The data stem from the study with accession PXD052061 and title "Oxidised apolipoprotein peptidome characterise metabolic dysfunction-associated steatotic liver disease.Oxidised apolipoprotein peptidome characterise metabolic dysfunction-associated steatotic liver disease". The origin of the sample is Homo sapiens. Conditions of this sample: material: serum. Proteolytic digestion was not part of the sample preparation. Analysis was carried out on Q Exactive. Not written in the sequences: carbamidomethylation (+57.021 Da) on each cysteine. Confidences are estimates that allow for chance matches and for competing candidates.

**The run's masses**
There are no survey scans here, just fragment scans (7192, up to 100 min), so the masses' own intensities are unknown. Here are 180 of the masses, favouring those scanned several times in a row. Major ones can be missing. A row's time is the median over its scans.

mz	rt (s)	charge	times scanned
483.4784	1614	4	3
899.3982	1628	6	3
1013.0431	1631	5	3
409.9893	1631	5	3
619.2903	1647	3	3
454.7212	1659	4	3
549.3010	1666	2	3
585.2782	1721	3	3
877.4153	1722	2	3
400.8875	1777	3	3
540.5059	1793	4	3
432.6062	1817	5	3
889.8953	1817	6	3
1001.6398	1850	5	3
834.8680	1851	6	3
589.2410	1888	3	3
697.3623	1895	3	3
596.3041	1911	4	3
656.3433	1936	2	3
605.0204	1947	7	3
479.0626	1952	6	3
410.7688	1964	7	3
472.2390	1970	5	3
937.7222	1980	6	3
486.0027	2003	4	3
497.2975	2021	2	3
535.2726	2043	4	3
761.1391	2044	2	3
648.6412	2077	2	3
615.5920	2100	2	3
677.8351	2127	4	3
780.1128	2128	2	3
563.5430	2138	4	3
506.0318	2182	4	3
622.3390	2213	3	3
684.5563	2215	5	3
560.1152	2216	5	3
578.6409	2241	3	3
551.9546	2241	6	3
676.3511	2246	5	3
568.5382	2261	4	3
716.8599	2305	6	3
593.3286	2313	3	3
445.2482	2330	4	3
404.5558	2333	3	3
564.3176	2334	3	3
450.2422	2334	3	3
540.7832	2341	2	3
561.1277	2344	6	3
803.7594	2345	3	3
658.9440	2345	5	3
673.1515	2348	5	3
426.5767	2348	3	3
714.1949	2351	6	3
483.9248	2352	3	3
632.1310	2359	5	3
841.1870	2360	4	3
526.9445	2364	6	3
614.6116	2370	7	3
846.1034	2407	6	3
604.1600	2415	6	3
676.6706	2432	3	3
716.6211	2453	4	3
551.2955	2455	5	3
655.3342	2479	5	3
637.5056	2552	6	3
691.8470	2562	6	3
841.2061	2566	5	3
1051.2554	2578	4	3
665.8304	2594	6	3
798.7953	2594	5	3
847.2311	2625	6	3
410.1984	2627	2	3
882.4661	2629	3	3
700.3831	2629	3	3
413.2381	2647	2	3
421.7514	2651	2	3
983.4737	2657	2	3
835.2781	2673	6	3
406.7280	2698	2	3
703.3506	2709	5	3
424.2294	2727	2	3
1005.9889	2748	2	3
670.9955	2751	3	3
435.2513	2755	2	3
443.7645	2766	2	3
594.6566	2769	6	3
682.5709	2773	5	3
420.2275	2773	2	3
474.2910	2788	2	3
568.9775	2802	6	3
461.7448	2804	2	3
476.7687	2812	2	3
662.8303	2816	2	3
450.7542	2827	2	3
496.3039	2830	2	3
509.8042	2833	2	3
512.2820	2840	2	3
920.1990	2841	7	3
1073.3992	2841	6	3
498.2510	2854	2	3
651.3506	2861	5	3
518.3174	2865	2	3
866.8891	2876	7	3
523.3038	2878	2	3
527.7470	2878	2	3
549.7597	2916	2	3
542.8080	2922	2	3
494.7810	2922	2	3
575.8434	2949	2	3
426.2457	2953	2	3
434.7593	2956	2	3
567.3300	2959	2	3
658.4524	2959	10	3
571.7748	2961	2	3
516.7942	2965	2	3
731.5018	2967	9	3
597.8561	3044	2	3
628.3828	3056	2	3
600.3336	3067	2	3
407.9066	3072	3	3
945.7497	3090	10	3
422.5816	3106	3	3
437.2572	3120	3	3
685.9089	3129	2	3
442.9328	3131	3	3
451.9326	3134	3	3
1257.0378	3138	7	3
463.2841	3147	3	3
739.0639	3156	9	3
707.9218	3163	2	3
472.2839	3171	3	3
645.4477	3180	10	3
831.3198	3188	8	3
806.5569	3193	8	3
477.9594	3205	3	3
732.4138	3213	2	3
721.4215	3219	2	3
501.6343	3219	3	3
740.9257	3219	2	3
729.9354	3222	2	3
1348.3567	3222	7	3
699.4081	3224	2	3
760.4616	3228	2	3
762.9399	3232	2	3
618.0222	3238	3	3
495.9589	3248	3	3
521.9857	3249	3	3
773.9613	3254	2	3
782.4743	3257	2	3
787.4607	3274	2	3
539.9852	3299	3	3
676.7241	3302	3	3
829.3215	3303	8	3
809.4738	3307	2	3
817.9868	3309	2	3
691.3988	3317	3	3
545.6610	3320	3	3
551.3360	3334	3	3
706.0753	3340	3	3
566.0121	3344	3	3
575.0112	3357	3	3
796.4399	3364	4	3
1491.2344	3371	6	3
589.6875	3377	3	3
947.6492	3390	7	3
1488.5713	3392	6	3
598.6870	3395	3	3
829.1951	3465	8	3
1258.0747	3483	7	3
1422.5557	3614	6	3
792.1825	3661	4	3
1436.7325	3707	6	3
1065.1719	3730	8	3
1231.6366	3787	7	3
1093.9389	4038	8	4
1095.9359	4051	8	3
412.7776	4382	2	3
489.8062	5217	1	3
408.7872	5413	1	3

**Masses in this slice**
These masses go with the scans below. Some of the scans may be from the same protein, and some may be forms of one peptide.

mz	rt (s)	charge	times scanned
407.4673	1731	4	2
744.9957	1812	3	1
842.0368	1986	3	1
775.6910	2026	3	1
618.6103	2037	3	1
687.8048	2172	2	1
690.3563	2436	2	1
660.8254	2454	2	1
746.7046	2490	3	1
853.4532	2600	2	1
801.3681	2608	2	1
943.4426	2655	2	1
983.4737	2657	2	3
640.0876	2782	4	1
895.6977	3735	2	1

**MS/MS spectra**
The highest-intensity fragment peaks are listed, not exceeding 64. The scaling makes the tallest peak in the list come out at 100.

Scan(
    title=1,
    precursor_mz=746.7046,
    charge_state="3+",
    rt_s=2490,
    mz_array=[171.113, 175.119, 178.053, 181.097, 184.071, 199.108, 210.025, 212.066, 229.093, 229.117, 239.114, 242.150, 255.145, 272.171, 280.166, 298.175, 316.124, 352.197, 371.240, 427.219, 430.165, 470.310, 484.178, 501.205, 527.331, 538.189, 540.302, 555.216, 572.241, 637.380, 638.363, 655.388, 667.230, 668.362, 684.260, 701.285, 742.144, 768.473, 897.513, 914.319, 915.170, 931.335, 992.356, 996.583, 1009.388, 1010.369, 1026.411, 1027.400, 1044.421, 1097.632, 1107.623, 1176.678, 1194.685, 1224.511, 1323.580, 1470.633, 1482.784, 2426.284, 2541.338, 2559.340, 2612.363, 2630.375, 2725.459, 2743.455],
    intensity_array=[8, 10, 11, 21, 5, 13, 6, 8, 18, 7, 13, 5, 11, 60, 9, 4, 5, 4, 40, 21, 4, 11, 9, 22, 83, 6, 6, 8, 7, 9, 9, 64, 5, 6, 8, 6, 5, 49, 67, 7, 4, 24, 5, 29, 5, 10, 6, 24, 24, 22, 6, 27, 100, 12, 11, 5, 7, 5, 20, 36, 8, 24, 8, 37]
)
Peak labels:
* 175.119 = y1 +R
* 272.171 = y2 +P
* 371.240 = y3 +V
* 470.310 = y4 +V
* 527.331 = y5 +G
* 655.388 = y6 +Q
* 768.473 = y7 +L
* 897.513 = y8 +E
* 996.583 = y9 +V
* 1097.632 = y10 +T
* 1194.685 = y11 +P
* 229.093 = b2 +NN
* 316.124 = b3 +S
* 430.165 = b4 +N
* 501.205 = b5 +A
* 572.241 = b6 +A
* 701.285 = b7 +E
* 931.335 = b9 +DD
* 1044.421 = b10 +L
* 1470.633 = b14
* 255.145 = y2-NH3
* 638.363 = y6-NH3
* 1176.678 = y11-H2O
* 212.066 = b2-NH3
* 484.178 = b5-NH3
* 555.216 = b6-NH3
* 684.260 = b7-NH3
* 914.319 = b9-NH3
* 1026.411 = b10-H2O
* 1027.400 = b10-NH3
* 1224.511 = b12-H2O
* 1323.580 = b13-H2O
* 171.113 = internal PT-CO
* 181.097 = internal PT-H2O
* 199.108 = internal PT
* 229.117 = internal DL
* 242.150 = internal LQ
* 280.166 = internal PTV-H2O
* 298.175 = internal PTV
* 427.219 = internal DLPT
* 540.302 = internal PTVEL
* 668.362 = internal PTVELQ
Leading candidate: NNSNAAEDDLPTVELQGVVPR - 99%
From: Coagulation factor XIII A chain (F13A1, P00488)

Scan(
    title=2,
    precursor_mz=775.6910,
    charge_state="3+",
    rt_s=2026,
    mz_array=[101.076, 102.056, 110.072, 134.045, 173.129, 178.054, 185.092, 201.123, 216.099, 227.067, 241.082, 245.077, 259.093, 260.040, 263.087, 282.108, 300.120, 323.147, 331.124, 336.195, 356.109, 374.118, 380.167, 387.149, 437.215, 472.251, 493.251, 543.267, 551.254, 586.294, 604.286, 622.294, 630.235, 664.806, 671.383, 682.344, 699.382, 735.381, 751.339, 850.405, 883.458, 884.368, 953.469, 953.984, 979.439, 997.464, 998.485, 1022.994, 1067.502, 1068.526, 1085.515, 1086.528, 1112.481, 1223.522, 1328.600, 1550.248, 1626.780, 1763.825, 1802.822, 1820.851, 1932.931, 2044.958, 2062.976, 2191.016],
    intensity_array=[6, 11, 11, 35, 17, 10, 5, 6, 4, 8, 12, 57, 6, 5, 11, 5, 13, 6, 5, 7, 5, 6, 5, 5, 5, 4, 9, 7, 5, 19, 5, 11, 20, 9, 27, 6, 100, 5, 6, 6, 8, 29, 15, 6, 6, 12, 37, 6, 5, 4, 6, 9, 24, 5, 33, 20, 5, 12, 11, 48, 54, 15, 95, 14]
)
Peak labels:
* 134.045 = y1 +D
* 263.087 = y2 +E
* 884.368 = y8
* 997.464 = y9 +L
* 1112.481 = y10 +D
* 201.123 = b2 +SL
* 472.251 = b4 +DR
* 586.294 = b5 +N
* 699.382 = b6 +L
* 883.458 = b8 +PS
* 998.485 = b9 +D
* 1085.515 = b10 +S
* 543.267 = b10^2
* 1328.600 = b12 +QD
* 664.806 = b12^2
* 1626.780 = b15 +LGQ
* 1763.825 = b16 +H
* 1820.851 = b17 +G
* 2062.976 = b19 +LE
* 245.077 = y2-H2O
* 374.118 = y3-H2O
* 979.439 = y9-H2O
* 1223.522 = y11-NH3
* 682.344 = b6-NH3
* 1067.502 = b10-H2O
* 1802.822 = b17-H2O
* 2044.958 = b19-H2O
* 1022.994 = b19-H2O^2
* 173.129 = a2
* 671.383 = a6
* 185.092 = internal PS
* 216.099 = internal SQ
* 241.082 = internal EE-H2O
* 259.093 = internal EE
* 282.108 = internal PSD-H2O
* 300.120 = internal PSD
* 323.147 = internal GQH
* 331.124 = internal DSQ
* 380.167 = internal GQHG
* 387.149 = internal PSDS
* 437.215 = internal HGLE
* 630.235 = internal PSDSQD
* 102.056 = Imm-E
* 110.072 = Imm-H
Leading candidate: SLDRNLPSDSQDLGQHGLEED - 99%
From: Serglycin (SRGN, P10124)

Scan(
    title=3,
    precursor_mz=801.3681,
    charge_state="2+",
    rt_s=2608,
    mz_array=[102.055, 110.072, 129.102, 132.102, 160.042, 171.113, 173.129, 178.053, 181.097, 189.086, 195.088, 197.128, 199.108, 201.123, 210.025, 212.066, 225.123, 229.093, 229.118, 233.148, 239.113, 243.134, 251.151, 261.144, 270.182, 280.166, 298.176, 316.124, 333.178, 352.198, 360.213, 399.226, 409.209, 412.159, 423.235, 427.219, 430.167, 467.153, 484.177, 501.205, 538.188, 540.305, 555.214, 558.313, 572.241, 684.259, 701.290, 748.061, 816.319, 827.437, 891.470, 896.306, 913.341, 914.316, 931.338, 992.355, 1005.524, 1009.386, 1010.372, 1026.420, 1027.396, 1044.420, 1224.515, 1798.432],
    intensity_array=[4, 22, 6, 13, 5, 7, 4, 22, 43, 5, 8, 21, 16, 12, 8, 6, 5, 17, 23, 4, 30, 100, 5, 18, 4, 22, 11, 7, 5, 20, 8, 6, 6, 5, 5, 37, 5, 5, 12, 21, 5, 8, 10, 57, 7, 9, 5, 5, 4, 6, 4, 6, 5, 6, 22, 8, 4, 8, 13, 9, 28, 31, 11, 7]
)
Compared with scan 1, this peptide measures about 636.37 Da lighter. Recurring here: scan 1's b2, b3, b4, b5, b6, b7, b9 and b10. Shifted by that mass: scan 1's y7 to 132.102 (y1 here), y8 to 261.144 (y2 here), y9 to 360.213 (y3 here), y11 to 558.313 (y5 here).
Peak labels:
* 132.102 = y1 +L
* 261.144 = y2 +E
* 360.213 = y3 +V
* 558.313 = y5 +PT
* 229.093 = b2 +NN
* 316.124 = b3 +S
* 430.167 = b4 +N
* 501.205 = b5 +A
* 572.241 = b6 +A
* 701.290 = b7 +E
* 931.338 = b9 +DD
* 1044.420 = b10 +L
* 243.134 = y2-H2O
* 540.305 = y5-H2O
* 212.066 = b2-NH3
* 412.159 = b4-H2O
* 484.177 = b5-NH3
* 555.214 = b6-NH3
* 684.259 = b7-NH3
* 914.316 = b9-NH3
* 1026.420 = b10-H2O
* 1027.396 = b10-NH3
* 1224.515 = b12-H2O
* 171.113 = internal PT-CO
* 173.129 = internal TV-CO
* 181.097 = internal PT-H2O
* 199.108 = internal PT
* 201.123 = internal TV
* 229.118 = internal DL
* 280.166 = internal PTV-H2O
* 298.176 = internal PTV
* 427.219 = internal DLPT
* 102.055 = Imm-E
Leading candidate: NNSNAAEDDLPTVEL - 99%
From: Coagulation factor XIII A chain (F13A1, P00488)

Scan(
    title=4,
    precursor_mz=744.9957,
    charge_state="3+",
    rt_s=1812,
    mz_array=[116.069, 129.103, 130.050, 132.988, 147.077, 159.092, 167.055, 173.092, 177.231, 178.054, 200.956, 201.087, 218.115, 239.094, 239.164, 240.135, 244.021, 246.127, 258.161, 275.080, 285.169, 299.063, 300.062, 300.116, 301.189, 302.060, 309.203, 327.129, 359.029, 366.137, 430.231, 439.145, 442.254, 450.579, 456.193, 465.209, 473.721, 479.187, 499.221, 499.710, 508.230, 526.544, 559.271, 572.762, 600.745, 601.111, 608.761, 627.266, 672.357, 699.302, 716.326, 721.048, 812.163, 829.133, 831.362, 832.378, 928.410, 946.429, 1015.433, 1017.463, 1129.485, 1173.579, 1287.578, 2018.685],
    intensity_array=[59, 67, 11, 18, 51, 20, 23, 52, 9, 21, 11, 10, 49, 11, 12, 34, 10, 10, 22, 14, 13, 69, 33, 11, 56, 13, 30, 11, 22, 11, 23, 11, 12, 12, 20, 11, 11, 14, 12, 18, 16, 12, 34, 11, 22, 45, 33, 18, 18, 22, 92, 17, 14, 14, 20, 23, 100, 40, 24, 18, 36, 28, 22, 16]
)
Peak labels:
* 116.069 = y1 +P
* 173.092 = y2 +G
* 301.189 = y3 +K
* 430.231 = y4 +E
* 559.271 = y5 +E
* 672.357 = y6 +L
* 832.378 = y7 +C
* 946.429 = y8 +N
* 473.721 = y8^2
* 1017.463 = y9 +A
* 442.254 = b3 +WVR
* 716.326 = b5 +CN
* 928.410 = b7 +PD
* 1015.433 = b8 +S
* 508.230 = b8^2
* 1129.485 = b9 +N
* 608.761 = b10^2 +S
* 1287.578 = b11 +A
* 465.209 = y8-NH3^2
* 699.302 = b5-NH3
* 456.193 = b7-NH3^2
* 499.221 = b8-H2O^2
* 499.710 = b8-NH3^2
* 258.161 = a2
* 275.080 = internal CN
* 327.129 = internal NPD
* 159.092 = Imm-W
Leading candidate: WVRCNPDSNSANCLEEKGP - 99%
From: Serglycin (SRGN, P10124)

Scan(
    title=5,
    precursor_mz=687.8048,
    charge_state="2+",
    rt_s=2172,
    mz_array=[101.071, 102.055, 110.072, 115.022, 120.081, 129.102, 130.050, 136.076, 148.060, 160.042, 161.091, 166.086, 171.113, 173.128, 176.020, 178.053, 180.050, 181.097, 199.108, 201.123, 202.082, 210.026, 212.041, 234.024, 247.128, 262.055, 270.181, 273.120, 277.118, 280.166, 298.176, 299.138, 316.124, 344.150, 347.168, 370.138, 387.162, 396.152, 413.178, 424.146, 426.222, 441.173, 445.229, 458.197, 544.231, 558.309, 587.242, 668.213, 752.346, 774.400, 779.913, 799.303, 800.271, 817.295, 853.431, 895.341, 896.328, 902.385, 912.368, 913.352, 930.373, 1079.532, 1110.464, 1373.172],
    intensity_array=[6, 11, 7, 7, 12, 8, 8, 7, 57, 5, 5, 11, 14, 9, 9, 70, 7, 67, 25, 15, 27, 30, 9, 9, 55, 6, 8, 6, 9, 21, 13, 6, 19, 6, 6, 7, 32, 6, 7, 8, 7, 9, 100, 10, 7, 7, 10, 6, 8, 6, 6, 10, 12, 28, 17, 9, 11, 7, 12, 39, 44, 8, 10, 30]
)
Peak labels:
* 148.060 = y1 +E
* 247.128 = y2 +V
* 445.229 = y4 +PT
* 558.309 = y5 +L
* 202.082 = b2 +NS
* 316.124 = b3 +N
* 387.162 = b4 +A
* 458.197 = b5 +A
* 587.242 = b6 +E
* 817.295 = b8 +DD
* 930.373 = b9 +L
* 130.050 = y1-H2O
* 370.138 = b4-NH3
* 441.173 = b5-NH3
* 800.271 = b8-NH3
* 912.368 = b9-H2O
* 913.352 = b9-NH3
* 1110.464 = b11-H2O
* 902.385 = a9
* 171.113 = internal PT-CO
* 173.128 = internal TV-CO
* 181.097 = internal PT-H2O
* 199.108 = internal PT
* 201.123 = internal TV
* 273.120 = internal SNA
* 280.166 = internal PTV-H2O
* 298.176 = internal PTV
* 102.055 = Imm-E
Leading candidate: NSNAAEDDLPTVE - 99%
From: Coagulation factor XIII A chain (F13A1, P00488)

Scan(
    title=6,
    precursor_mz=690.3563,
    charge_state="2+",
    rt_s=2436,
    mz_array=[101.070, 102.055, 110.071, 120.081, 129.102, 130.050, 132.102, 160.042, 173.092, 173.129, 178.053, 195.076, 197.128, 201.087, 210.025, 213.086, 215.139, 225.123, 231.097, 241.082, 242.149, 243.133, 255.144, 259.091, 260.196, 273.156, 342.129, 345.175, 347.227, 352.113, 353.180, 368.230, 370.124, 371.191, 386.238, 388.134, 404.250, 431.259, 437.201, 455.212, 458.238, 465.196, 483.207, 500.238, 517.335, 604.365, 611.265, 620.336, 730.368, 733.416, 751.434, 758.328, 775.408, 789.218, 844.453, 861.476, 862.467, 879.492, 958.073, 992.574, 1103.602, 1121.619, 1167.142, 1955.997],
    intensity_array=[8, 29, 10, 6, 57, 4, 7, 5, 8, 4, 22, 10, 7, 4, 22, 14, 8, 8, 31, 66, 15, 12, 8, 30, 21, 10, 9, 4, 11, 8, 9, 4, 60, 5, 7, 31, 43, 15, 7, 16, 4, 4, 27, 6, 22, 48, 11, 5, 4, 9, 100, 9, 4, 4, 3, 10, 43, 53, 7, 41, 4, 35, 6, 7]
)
Peak labels:
* 132.102 = y1 +I
* 260.196 = y2 +K
* 347.227 = y3 +S
* 404.250 = y4 +G
* 517.335 = y5 +L
* 604.365 = y6 +S
* 751.434 = y7 +F
* 879.492 = y8 +Q
* 992.574 = y9 +L
* 1121.619 = y10 +E
* 259.091 = b2 +EE
* 388.134 = b3 +E
* 386.238 = y4-H2O
* 861.476 = y8-H2O
* 862.467 = y8-NH3
* 1103.602 = y10-H2O
* 241.082 = b2-H2O
* 370.124 = b3-H2O
* 483.207 = b4-H2O
* 611.265 = b5-H2O
* 758.328 = b6-H2O
* 102.055 = a1
* 231.097 = a2
* 215.139 = internal EL-CO
* 225.123 = internal EL-H2O
* 242.149 = internal LQ
* 243.133 = internal EL
* 255.144 = internal GSK-H2O
* 273.156 = internal GSK
* 345.175 = internal SLGS
* 353.180 = internal ELQ-H2O
* 371.191 = internal ELQ
* 500.238 = internal EELQ
* 101.070 = Imm-Q
* 120.081 = Imm-F
Leading candidate: EEELQFSLGSKI - 99%
From: Complement C4-A (C4A, P0C0L4) (or a close relative)

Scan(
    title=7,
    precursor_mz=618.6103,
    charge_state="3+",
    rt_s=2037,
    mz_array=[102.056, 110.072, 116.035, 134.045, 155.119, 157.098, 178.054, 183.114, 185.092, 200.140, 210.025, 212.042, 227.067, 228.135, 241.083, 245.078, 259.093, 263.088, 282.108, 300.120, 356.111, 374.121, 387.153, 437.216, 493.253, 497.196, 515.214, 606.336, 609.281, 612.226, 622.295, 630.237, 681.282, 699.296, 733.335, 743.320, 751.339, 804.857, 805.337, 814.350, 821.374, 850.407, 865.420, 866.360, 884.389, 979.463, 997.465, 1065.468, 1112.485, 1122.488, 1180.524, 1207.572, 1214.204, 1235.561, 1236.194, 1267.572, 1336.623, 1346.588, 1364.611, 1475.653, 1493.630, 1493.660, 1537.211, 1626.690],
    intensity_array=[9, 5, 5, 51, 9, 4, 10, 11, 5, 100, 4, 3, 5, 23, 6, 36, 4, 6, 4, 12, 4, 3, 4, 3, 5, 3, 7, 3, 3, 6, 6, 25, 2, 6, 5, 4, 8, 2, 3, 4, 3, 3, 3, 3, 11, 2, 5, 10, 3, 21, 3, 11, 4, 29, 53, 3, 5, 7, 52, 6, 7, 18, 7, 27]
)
Against scan 2, the neutral mass is about 471.24 Da lighter. The peaks in common include that scan's y1, y2, y9 and y10. Moved by the same mass: that scan's b6 to 228.135 (b2 here).
Peak labels:
* 134.045 = y1 +D
* 263.088 = y2 +E
* 699.296 = y6
* 997.465 = y9 +LGQ
* 1112.485 = y10 +D
* 1626.690 = y15
* 228.135 = b2 +NL
* 116.035 = y1-H2O
* 245.078 = y2-H2O
* 374.121 = y3-H2O
* 681.282 = y6-H2O
* 866.360 = y8-H2O
* 805.337 = y15-NH3^2
* 200.140 = a2
* 157.098 = internal PS-CO
* 185.092 = internal PS
* 241.083 = internal EE-H2O
* 259.093 = internal EE
* 282.108 = internal PSD-H2O
* 300.120 = internal PSD
* 387.153 = internal PSDS
* 437.216 = internal HGLE
* 515.214 = internal PSDSQ
* 630.237 = internal PSDSQD
* 102.056 = Imm-E
* 110.072 = Imm-H
Leading candidate: NLPSDSQDLGQHGLEED - 90%
From: Serglycin (SRGN, P10124)

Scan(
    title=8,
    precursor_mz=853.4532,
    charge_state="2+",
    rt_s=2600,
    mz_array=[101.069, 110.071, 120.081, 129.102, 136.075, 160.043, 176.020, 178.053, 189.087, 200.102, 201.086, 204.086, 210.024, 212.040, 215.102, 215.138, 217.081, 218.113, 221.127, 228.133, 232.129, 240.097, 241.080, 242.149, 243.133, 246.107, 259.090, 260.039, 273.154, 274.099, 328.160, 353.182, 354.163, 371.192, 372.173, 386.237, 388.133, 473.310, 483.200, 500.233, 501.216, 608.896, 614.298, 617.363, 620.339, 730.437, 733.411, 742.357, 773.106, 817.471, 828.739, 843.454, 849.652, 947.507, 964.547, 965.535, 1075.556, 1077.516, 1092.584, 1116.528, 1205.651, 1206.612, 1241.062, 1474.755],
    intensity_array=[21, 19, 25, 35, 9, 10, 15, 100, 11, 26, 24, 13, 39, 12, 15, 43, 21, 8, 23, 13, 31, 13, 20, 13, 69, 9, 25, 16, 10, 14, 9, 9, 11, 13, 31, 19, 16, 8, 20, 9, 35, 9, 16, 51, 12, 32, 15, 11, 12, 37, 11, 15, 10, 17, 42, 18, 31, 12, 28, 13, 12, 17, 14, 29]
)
Peak labels:
* 232.129 = y2 +NV
* 473.310 = y4 +KI
* 617.363 = y6 +GS
* 730.437 = y7 +L
* 817.471 = y8 +S
* 964.547 = y9 +F
* 1092.584 = y10 +Q
* 243.133 = b2 +LE
* 372.173 = b3 +E
* 501.216 = b4 +E
* 614.298 = b5 +L
* 742.357 = b6 +Q
* 1474.755 = b13
* 215.102 = y2-NH3
* 947.507 = y9-NH3
* 1075.556 = y10-NH3
* 354.163 = b3-H2O
* 483.200 = b4-H2O
* 215.138 = a2
* 228.133 = internal IN
* 241.080 = internal EE-H2O
* 242.149 = internal LQ
* 259.090 = internal EE
* 273.154 = internal GSK
* 353.182 = internal ELQ-H2O
* 371.192 = internal ELQ
* 386.237 = internal LGSK
* 388.133 = internal EEE
* 500.233 = internal EELQ
* 101.069 = Imm-Q
* 120.081 = Imm-F
Leading candidate: LEEELQFSLGSKINV - 99%
From: Complement C4-A (C4A, P0C0L4) (or a close relative)

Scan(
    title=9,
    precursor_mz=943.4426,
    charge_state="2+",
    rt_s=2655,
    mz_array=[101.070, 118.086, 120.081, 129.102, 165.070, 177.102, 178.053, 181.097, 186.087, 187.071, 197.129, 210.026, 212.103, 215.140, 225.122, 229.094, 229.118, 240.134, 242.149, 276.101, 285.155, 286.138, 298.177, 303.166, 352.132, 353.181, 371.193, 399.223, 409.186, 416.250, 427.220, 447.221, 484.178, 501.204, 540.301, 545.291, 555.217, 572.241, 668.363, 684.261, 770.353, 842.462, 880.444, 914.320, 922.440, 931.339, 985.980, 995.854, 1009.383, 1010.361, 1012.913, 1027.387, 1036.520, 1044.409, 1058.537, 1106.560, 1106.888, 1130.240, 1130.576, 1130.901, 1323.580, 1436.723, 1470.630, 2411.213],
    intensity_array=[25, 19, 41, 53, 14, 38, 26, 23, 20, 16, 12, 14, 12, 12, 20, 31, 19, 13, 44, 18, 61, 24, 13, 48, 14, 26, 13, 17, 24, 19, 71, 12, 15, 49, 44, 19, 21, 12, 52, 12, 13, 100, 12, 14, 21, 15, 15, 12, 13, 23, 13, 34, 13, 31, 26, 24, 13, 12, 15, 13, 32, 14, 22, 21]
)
Against scan 3, the neutral mass is about 284.15 Da heavier. Recurring here: that scan's b2, b5, b6 and b9. Moved by the same mass: that scan's y1 to 416.250 (y4 here), y2 to 545.291 (y5 here), y5 to 842.462 (y8 here).
Peak labels:
* 118.086 = y1 +V
* 303.166 = y3 +QG
* 416.250 = y4 +L
* 545.291 = y5 +E
* 842.462 = y8 +PTV
* 229.094 = b2 +NN
* 501.204 = b5 +SNA
* 572.241 = b6 +A
* 931.339 = b9 +EDD
* 1470.630 = b14
* 285.155 = y3-H2O
* 286.138 = y3-NH3
* 399.223 = y4-NH3
* 484.178 = b5-NH3
* 555.217 = b6-NH3
* 684.261 = b7-NH3
* 914.320 = b9-NH3
* 1027.387 = b10-NH3
* 1323.580 = b13-H2O
* 298.177 = internal PTV
* 353.181 = internal ELQ-H2O
* 371.193 = internal ELQ
* 427.220 = internal DLPT
* 540.301 = internal PTVEL
* 668.363 = internal PTVELQ
* 101.070 = Imm-Q
Leading candidate: NNSNAAEDDLPTVELQGV - 99%
From: Coagulation factor XIII A chain (F13A1, P00488)

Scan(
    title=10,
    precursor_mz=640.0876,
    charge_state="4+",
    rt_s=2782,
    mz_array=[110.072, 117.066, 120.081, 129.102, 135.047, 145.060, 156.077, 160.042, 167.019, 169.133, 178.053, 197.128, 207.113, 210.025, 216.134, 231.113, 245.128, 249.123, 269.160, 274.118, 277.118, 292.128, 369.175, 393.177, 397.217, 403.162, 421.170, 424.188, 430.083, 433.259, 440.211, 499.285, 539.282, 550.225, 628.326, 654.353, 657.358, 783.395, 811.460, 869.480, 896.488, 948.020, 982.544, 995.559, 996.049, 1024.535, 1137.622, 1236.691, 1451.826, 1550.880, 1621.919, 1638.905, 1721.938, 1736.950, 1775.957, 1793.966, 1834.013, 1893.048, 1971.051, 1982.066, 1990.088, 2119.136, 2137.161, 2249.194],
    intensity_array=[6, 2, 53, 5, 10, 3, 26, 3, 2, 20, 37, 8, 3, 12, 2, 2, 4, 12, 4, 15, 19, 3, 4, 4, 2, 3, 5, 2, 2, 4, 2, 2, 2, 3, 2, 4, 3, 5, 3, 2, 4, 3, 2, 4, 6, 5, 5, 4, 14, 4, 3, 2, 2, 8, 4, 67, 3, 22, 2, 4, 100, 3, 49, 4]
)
Peak labels:
* 156.077 = y1 +H
* 269.160 = y2 +I
* 397.217 = y4 +GA
* 654.353 = y6 +KE
* 783.395 = y7 +E
* 896.488 = y8 +I
* 1024.535 = y9 +Q
* 1137.622 = y10 +L
* 1236.691 = y11 +V
* 1451.826 = y13 +SK
* 1550.880 = y14 +V
* 1621.919 = y15 +A
* 811.460 = y15^2
* 1736.950 = y16 +D
* 1793.966 = y17 +G
* 1893.048 = y18 +V
* 1990.088 = y19 +P
* 995.559 = y19^2
* 2137.161 = y20 +F
* 145.060 = b2 +GS
* 292.128 = b3 +F
* 421.170 = b4 +E
* 1775.957 = y17-H2O
* 2119.136 = y20-H2O
* 2249.194 = y21-NH3
* 274.118 = b3-H2O
* 403.162 = b4-H2O
* 550.225 = b5-H2O
* 117.066 = a2
* 393.177 = a4
* 169.133 = internal PV-CO
* 197.128 = internal PV
* 216.134 = internal SK
* 245.128 = internal FP
* 249.123 = internal FE-CO
* 277.118 = internal FE
* 369.175 = internal PVGD
* 424.188 = internal FEF
* 440.211 = internal PVGDA
* 499.285 = internal QIEK
* 539.282 = internal PVGDAV
* 110.072 = Imm-H
* 120.081 = Imm-F
Leading candidate: GSFEFPVGDAVSKVLQIEKEGAIH - 99%
From: Complement C4-A (C4A, P0C0L4) (or a close relative)

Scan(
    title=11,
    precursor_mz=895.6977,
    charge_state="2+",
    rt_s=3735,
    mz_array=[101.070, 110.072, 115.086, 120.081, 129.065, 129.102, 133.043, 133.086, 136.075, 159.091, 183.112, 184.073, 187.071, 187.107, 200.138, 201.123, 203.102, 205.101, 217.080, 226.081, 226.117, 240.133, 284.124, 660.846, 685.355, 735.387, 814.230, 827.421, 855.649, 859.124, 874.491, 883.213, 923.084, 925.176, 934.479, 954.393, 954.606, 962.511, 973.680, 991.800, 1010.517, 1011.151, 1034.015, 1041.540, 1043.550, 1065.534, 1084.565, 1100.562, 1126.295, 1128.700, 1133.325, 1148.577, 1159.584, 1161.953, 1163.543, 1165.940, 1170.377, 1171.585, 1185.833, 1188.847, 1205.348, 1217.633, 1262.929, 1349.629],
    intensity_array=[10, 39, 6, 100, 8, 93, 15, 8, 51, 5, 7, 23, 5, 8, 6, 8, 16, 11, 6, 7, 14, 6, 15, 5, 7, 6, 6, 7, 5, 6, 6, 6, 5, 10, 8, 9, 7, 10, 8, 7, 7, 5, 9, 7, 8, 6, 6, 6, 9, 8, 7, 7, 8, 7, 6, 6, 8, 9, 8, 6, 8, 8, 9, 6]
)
Peak labels: -
Leading candidate: no reliable match

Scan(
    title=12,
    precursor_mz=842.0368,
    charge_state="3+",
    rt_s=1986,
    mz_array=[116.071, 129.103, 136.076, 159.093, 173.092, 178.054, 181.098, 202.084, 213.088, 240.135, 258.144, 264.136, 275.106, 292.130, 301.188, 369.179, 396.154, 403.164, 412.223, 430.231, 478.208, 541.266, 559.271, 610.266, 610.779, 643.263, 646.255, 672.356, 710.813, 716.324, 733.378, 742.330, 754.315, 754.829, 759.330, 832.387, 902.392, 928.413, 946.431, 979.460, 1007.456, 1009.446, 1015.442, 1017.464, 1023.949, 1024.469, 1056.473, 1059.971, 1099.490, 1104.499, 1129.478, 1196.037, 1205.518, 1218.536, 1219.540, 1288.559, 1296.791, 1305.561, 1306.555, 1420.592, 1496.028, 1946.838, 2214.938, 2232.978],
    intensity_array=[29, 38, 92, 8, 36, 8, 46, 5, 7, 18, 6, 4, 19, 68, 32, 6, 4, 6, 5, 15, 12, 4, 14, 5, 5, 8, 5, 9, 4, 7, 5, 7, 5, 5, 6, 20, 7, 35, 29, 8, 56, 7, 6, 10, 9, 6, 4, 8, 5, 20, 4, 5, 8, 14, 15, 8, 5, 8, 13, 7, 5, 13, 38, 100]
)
Against scan 4, the neutral mass is about 291.12 Da heavier. Recurring here: that scan's y2, y3, y4, y5, y6, y7, y8 and y9. Shifted by that mass: scan 4's b3 to 733.378 (b5 here), b5 to 1007.456 (b7 here), b7 to 1219.540 (b9 here), b8 to 1306.555 (b10 here), b9 to 1420.592 (b11 here).
Peak labels:
* 116.071 = y1 +P
* 173.092 = y2 +G
* 301.188 = y3 +K
* 430.231 = y4 +E
* 559.271 = y5 +E
* 672.356 = y6 +L
* 832.387 = y7 +C
* 946.431 = y8 +N
* 1017.464 = y9 +A
* 1218.536 = y11 +NS
* 1305.561 = y12 +S
* 759.330 = y14^2 +PD
* 1023.949 = y18^2
* 2232.978 = y19 +W
* 292.130 = b2 +YQ
* 478.208 = b3 +W
* 733.378 = b5 +VR
* 1007.456 = b7 +CN
* 1104.499 = b8 +P
* 1219.540 = b9 +D
* 610.266 = b9^2
* 1306.555 = b10 +S
* 1420.592 = b11 +N
* 710.813 = b11^2
* 754.315 = b12^2 +S
* 412.223 = y4-H2O
* 541.266 = y5-H2O
* 928.413 = y8-H2O
* 1015.442 = y18-NH3^2
* 2214.938 = y19-H2O
* 275.106 = b2-NH3
* 1288.559 = b10-H2O
* 1196.037 = b20-H2O^2
* 264.136 = a2
* 979.460 = a7
* 202.084 = internal SN
* 213.088 = internal PD
* 240.135 = internal EK-H2O
* 258.144 = internal EK
* 403.164 = internal CLE
* 136.076 = Imm-Y
* 159.093 = Imm-W
Leading candidate: YQWVRCNPDSNSANCLEEKGP - 99%
From: Serglycin (SRGN, P10124)

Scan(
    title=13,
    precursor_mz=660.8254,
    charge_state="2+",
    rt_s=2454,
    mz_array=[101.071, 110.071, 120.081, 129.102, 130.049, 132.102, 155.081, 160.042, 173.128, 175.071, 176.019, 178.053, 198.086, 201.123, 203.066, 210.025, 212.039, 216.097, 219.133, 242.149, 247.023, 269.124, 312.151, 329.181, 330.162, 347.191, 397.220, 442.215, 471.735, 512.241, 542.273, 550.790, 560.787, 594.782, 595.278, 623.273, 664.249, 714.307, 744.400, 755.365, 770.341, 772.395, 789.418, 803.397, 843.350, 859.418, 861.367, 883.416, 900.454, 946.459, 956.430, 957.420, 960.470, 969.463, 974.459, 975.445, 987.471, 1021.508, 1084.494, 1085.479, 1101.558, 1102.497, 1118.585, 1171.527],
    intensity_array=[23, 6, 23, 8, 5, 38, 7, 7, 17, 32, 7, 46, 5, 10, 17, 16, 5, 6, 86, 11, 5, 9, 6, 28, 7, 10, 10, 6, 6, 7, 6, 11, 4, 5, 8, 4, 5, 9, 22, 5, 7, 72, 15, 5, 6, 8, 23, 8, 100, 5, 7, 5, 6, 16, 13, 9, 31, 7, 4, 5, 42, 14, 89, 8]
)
Peak labels:
* 132.102 = y1 +L
* 219.133 = y2 +S
* 347.191 = y3 +Q
* 1118.585 = y10
* 203.066 = b2 +DS
* 714.307 = b7
* 861.367 = b8 +F
* 974.459 = b9 +L
* 1102.497 = b10 +Q
* 595.278 = b11^2 +S
* 201.123 = y2-H2O
* 329.181 = y3-H2O
* 330.162 = y3-NH3
* 1101.558 = y10-NH3
* 550.790 = y10-H2O^2
* 843.350 = b8-H2O
* 956.430 = b9-H2O
* 957.420 = b9-NH3
* 1084.494 = b10-H2O
* 1085.479 = b10-NH3
* 1171.527 = b11-H2O
* 175.071 = a2
* 946.459 = a9
* 155.081 = internal PG
* 198.086 = internal QS-H2O
* 216.097 = internal QS
* 242.149 = internal LQ
* 269.124 = internal PGN
* 397.220 = internal PGNK
* 512.241 = internal PGNKD
* 101.071 = Imm-Q
* 120.081 = Imm-F
Leading candidate: DSPGNKDFLQSL - 99%
From: Alpha-2-antiplasmin (SERPINF2, P08697)

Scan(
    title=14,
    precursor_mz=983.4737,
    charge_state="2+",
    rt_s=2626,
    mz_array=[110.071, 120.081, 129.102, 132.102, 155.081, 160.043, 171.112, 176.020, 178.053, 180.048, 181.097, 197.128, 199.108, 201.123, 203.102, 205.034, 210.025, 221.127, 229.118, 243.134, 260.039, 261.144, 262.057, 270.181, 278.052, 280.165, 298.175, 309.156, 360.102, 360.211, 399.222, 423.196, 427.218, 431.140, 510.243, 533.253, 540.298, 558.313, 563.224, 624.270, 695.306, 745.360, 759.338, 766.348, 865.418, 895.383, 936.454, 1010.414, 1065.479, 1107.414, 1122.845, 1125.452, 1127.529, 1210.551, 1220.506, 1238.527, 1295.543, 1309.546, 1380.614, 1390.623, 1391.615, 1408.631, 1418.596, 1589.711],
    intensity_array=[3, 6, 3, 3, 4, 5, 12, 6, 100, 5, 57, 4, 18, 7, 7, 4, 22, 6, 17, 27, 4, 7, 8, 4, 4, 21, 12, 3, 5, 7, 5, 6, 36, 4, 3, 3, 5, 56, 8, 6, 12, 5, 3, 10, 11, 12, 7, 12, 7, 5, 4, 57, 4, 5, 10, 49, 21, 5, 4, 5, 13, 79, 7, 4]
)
Compared with scan 3, the neutral mass is about 364.21 Da heavier. The peaks in common include scan 3's y1, y2, y3 and y5. Moved by the same mass: that scan's b5 to 865.418 (b9 here), b6 to 936.454 (b10 here), b7 to 1065.479 (b11 here), b9 to 1295.543 (b13 here), b10 to 1408.631 (b14 here).
Peak labels:
* 132.102 = y1 +L
* 261.144 = y2 +E
* 360.211 = y3 +V
* 558.313 = y5 +PT
* 171.112 = b2 +AV
* 865.418 = b9
* 936.454 = b10 +A
* 1065.479 = b11 +E
* 1295.543 = b13 +DD
* 1408.631 = b14 +L
* 243.134 = y2-H2O
* 540.298 = y5-H2O
* 1390.623 = b14-H2O
* 1391.615 = b14-NH3
* 1589.711 = b16-NH3
* 280.165 = internal PTV-H2O
* 298.175 = internal PTV
* 309.156 = internal PPN
* 360.102 = internal EDD
* 423.196 = internal PPNN
* 427.218 = internal DLPT
* 431.140 = internal AEDD
* 624.270 = internal PPNNSN
Leading candidate: AVPPNNSNAAEDDLPTVEL - 99%
From: Coagulation factor XIII A chain (F13A1, P00488)

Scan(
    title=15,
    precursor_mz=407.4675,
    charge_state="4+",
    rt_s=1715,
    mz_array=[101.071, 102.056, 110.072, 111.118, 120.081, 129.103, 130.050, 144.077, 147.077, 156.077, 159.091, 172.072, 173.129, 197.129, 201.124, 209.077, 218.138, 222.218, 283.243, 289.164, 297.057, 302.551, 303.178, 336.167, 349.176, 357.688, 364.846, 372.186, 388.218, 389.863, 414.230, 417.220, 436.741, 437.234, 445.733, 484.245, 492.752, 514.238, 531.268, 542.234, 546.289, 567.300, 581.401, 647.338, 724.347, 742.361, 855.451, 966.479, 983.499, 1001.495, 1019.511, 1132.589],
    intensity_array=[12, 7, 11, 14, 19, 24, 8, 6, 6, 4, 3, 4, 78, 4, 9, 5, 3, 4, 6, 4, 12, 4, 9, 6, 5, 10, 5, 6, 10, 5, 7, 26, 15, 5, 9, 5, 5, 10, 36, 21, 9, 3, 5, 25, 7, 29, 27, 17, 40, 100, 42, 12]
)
Peak labels:
* 147.077 = y1 +Q
* 303.178 = y2 +R
* 417.220 = y3 +N
* 531.268 = y4 +N
* 172.072 = b2 +NG
* 336.167 = b6^2
* 742.361 = b7 +A
* 855.451 = b8 +L
* 983.499 = b9 +Q
* 130.050 = y1-NH3
* 514.238 = y4-NH3
* 724.347 = b7-H2O
* 966.479 = b9-NH3
* 144.077 = a2
* 101.071 = Imm-Q
* 110.072 = Imm-H
* 120.081 = Imm-F
Leading candidate: NGFKSHALQLNNRQ - 99%
From: Complement C4-A (C4A, P0C0L4) (or a close relative)

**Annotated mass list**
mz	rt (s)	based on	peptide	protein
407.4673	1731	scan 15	NGFKSHALQLNNRQ	C4A (or a close relative)
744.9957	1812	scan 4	WVRCNPDSNSANCLEEKGP	SRGN
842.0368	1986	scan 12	YQWVRCNPDSNSANCLEEKGP	SRGN
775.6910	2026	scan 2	SLDRNLPSDSQDLGQHGLEED	SRGN
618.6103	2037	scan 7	NLPSDSQDLGQHGLEED	SRGN
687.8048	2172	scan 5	NSNAAEDDLPTVE	F13A1
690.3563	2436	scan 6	EEELQFSLGSKI	C4A (or a close relative)
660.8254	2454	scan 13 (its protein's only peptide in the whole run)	DSPGNKDFLQSL	SERPINF2 (rests on one peptide)
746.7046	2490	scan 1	NNSNAAEDDLPTVELQGVVPR	F13A1
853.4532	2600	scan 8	LEEELQFSLGSKINV	C4A (or a close relative)
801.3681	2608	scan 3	NNSNAAEDDLPTVEL	F13A1
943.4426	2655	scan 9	NNSNAAEDDLPTVELQGV	F13A1
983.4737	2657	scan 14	AVPPNNSNAAEDDLPTVEL	F13A1
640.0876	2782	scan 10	GSFEFPVGDAVSKVLQIEKEGAIH	C4A (or a close relative)
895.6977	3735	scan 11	unlabelled	-

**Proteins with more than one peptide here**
- Scans 1, 3, 5, 9 and 14: 5 peptides of Coagulation factor XIII A chain (F13A1, P00488). These scans cover residues 14-38 of its 732 residues.
- Scans 2, 4, 7 and 12: 4 peptides of Serglycin (SRGN, P10124). These scans cover residues 35-55 and 135-155 of its 158 residues.
- Scans 6, 8, 10 and 15: 4 peptides of Complement C4-A (C4A, P0C0L4). These scans cover residues 917-940, 1337-1350 and 1354-1368 of its 1744 residues. Each could also come from a close relative.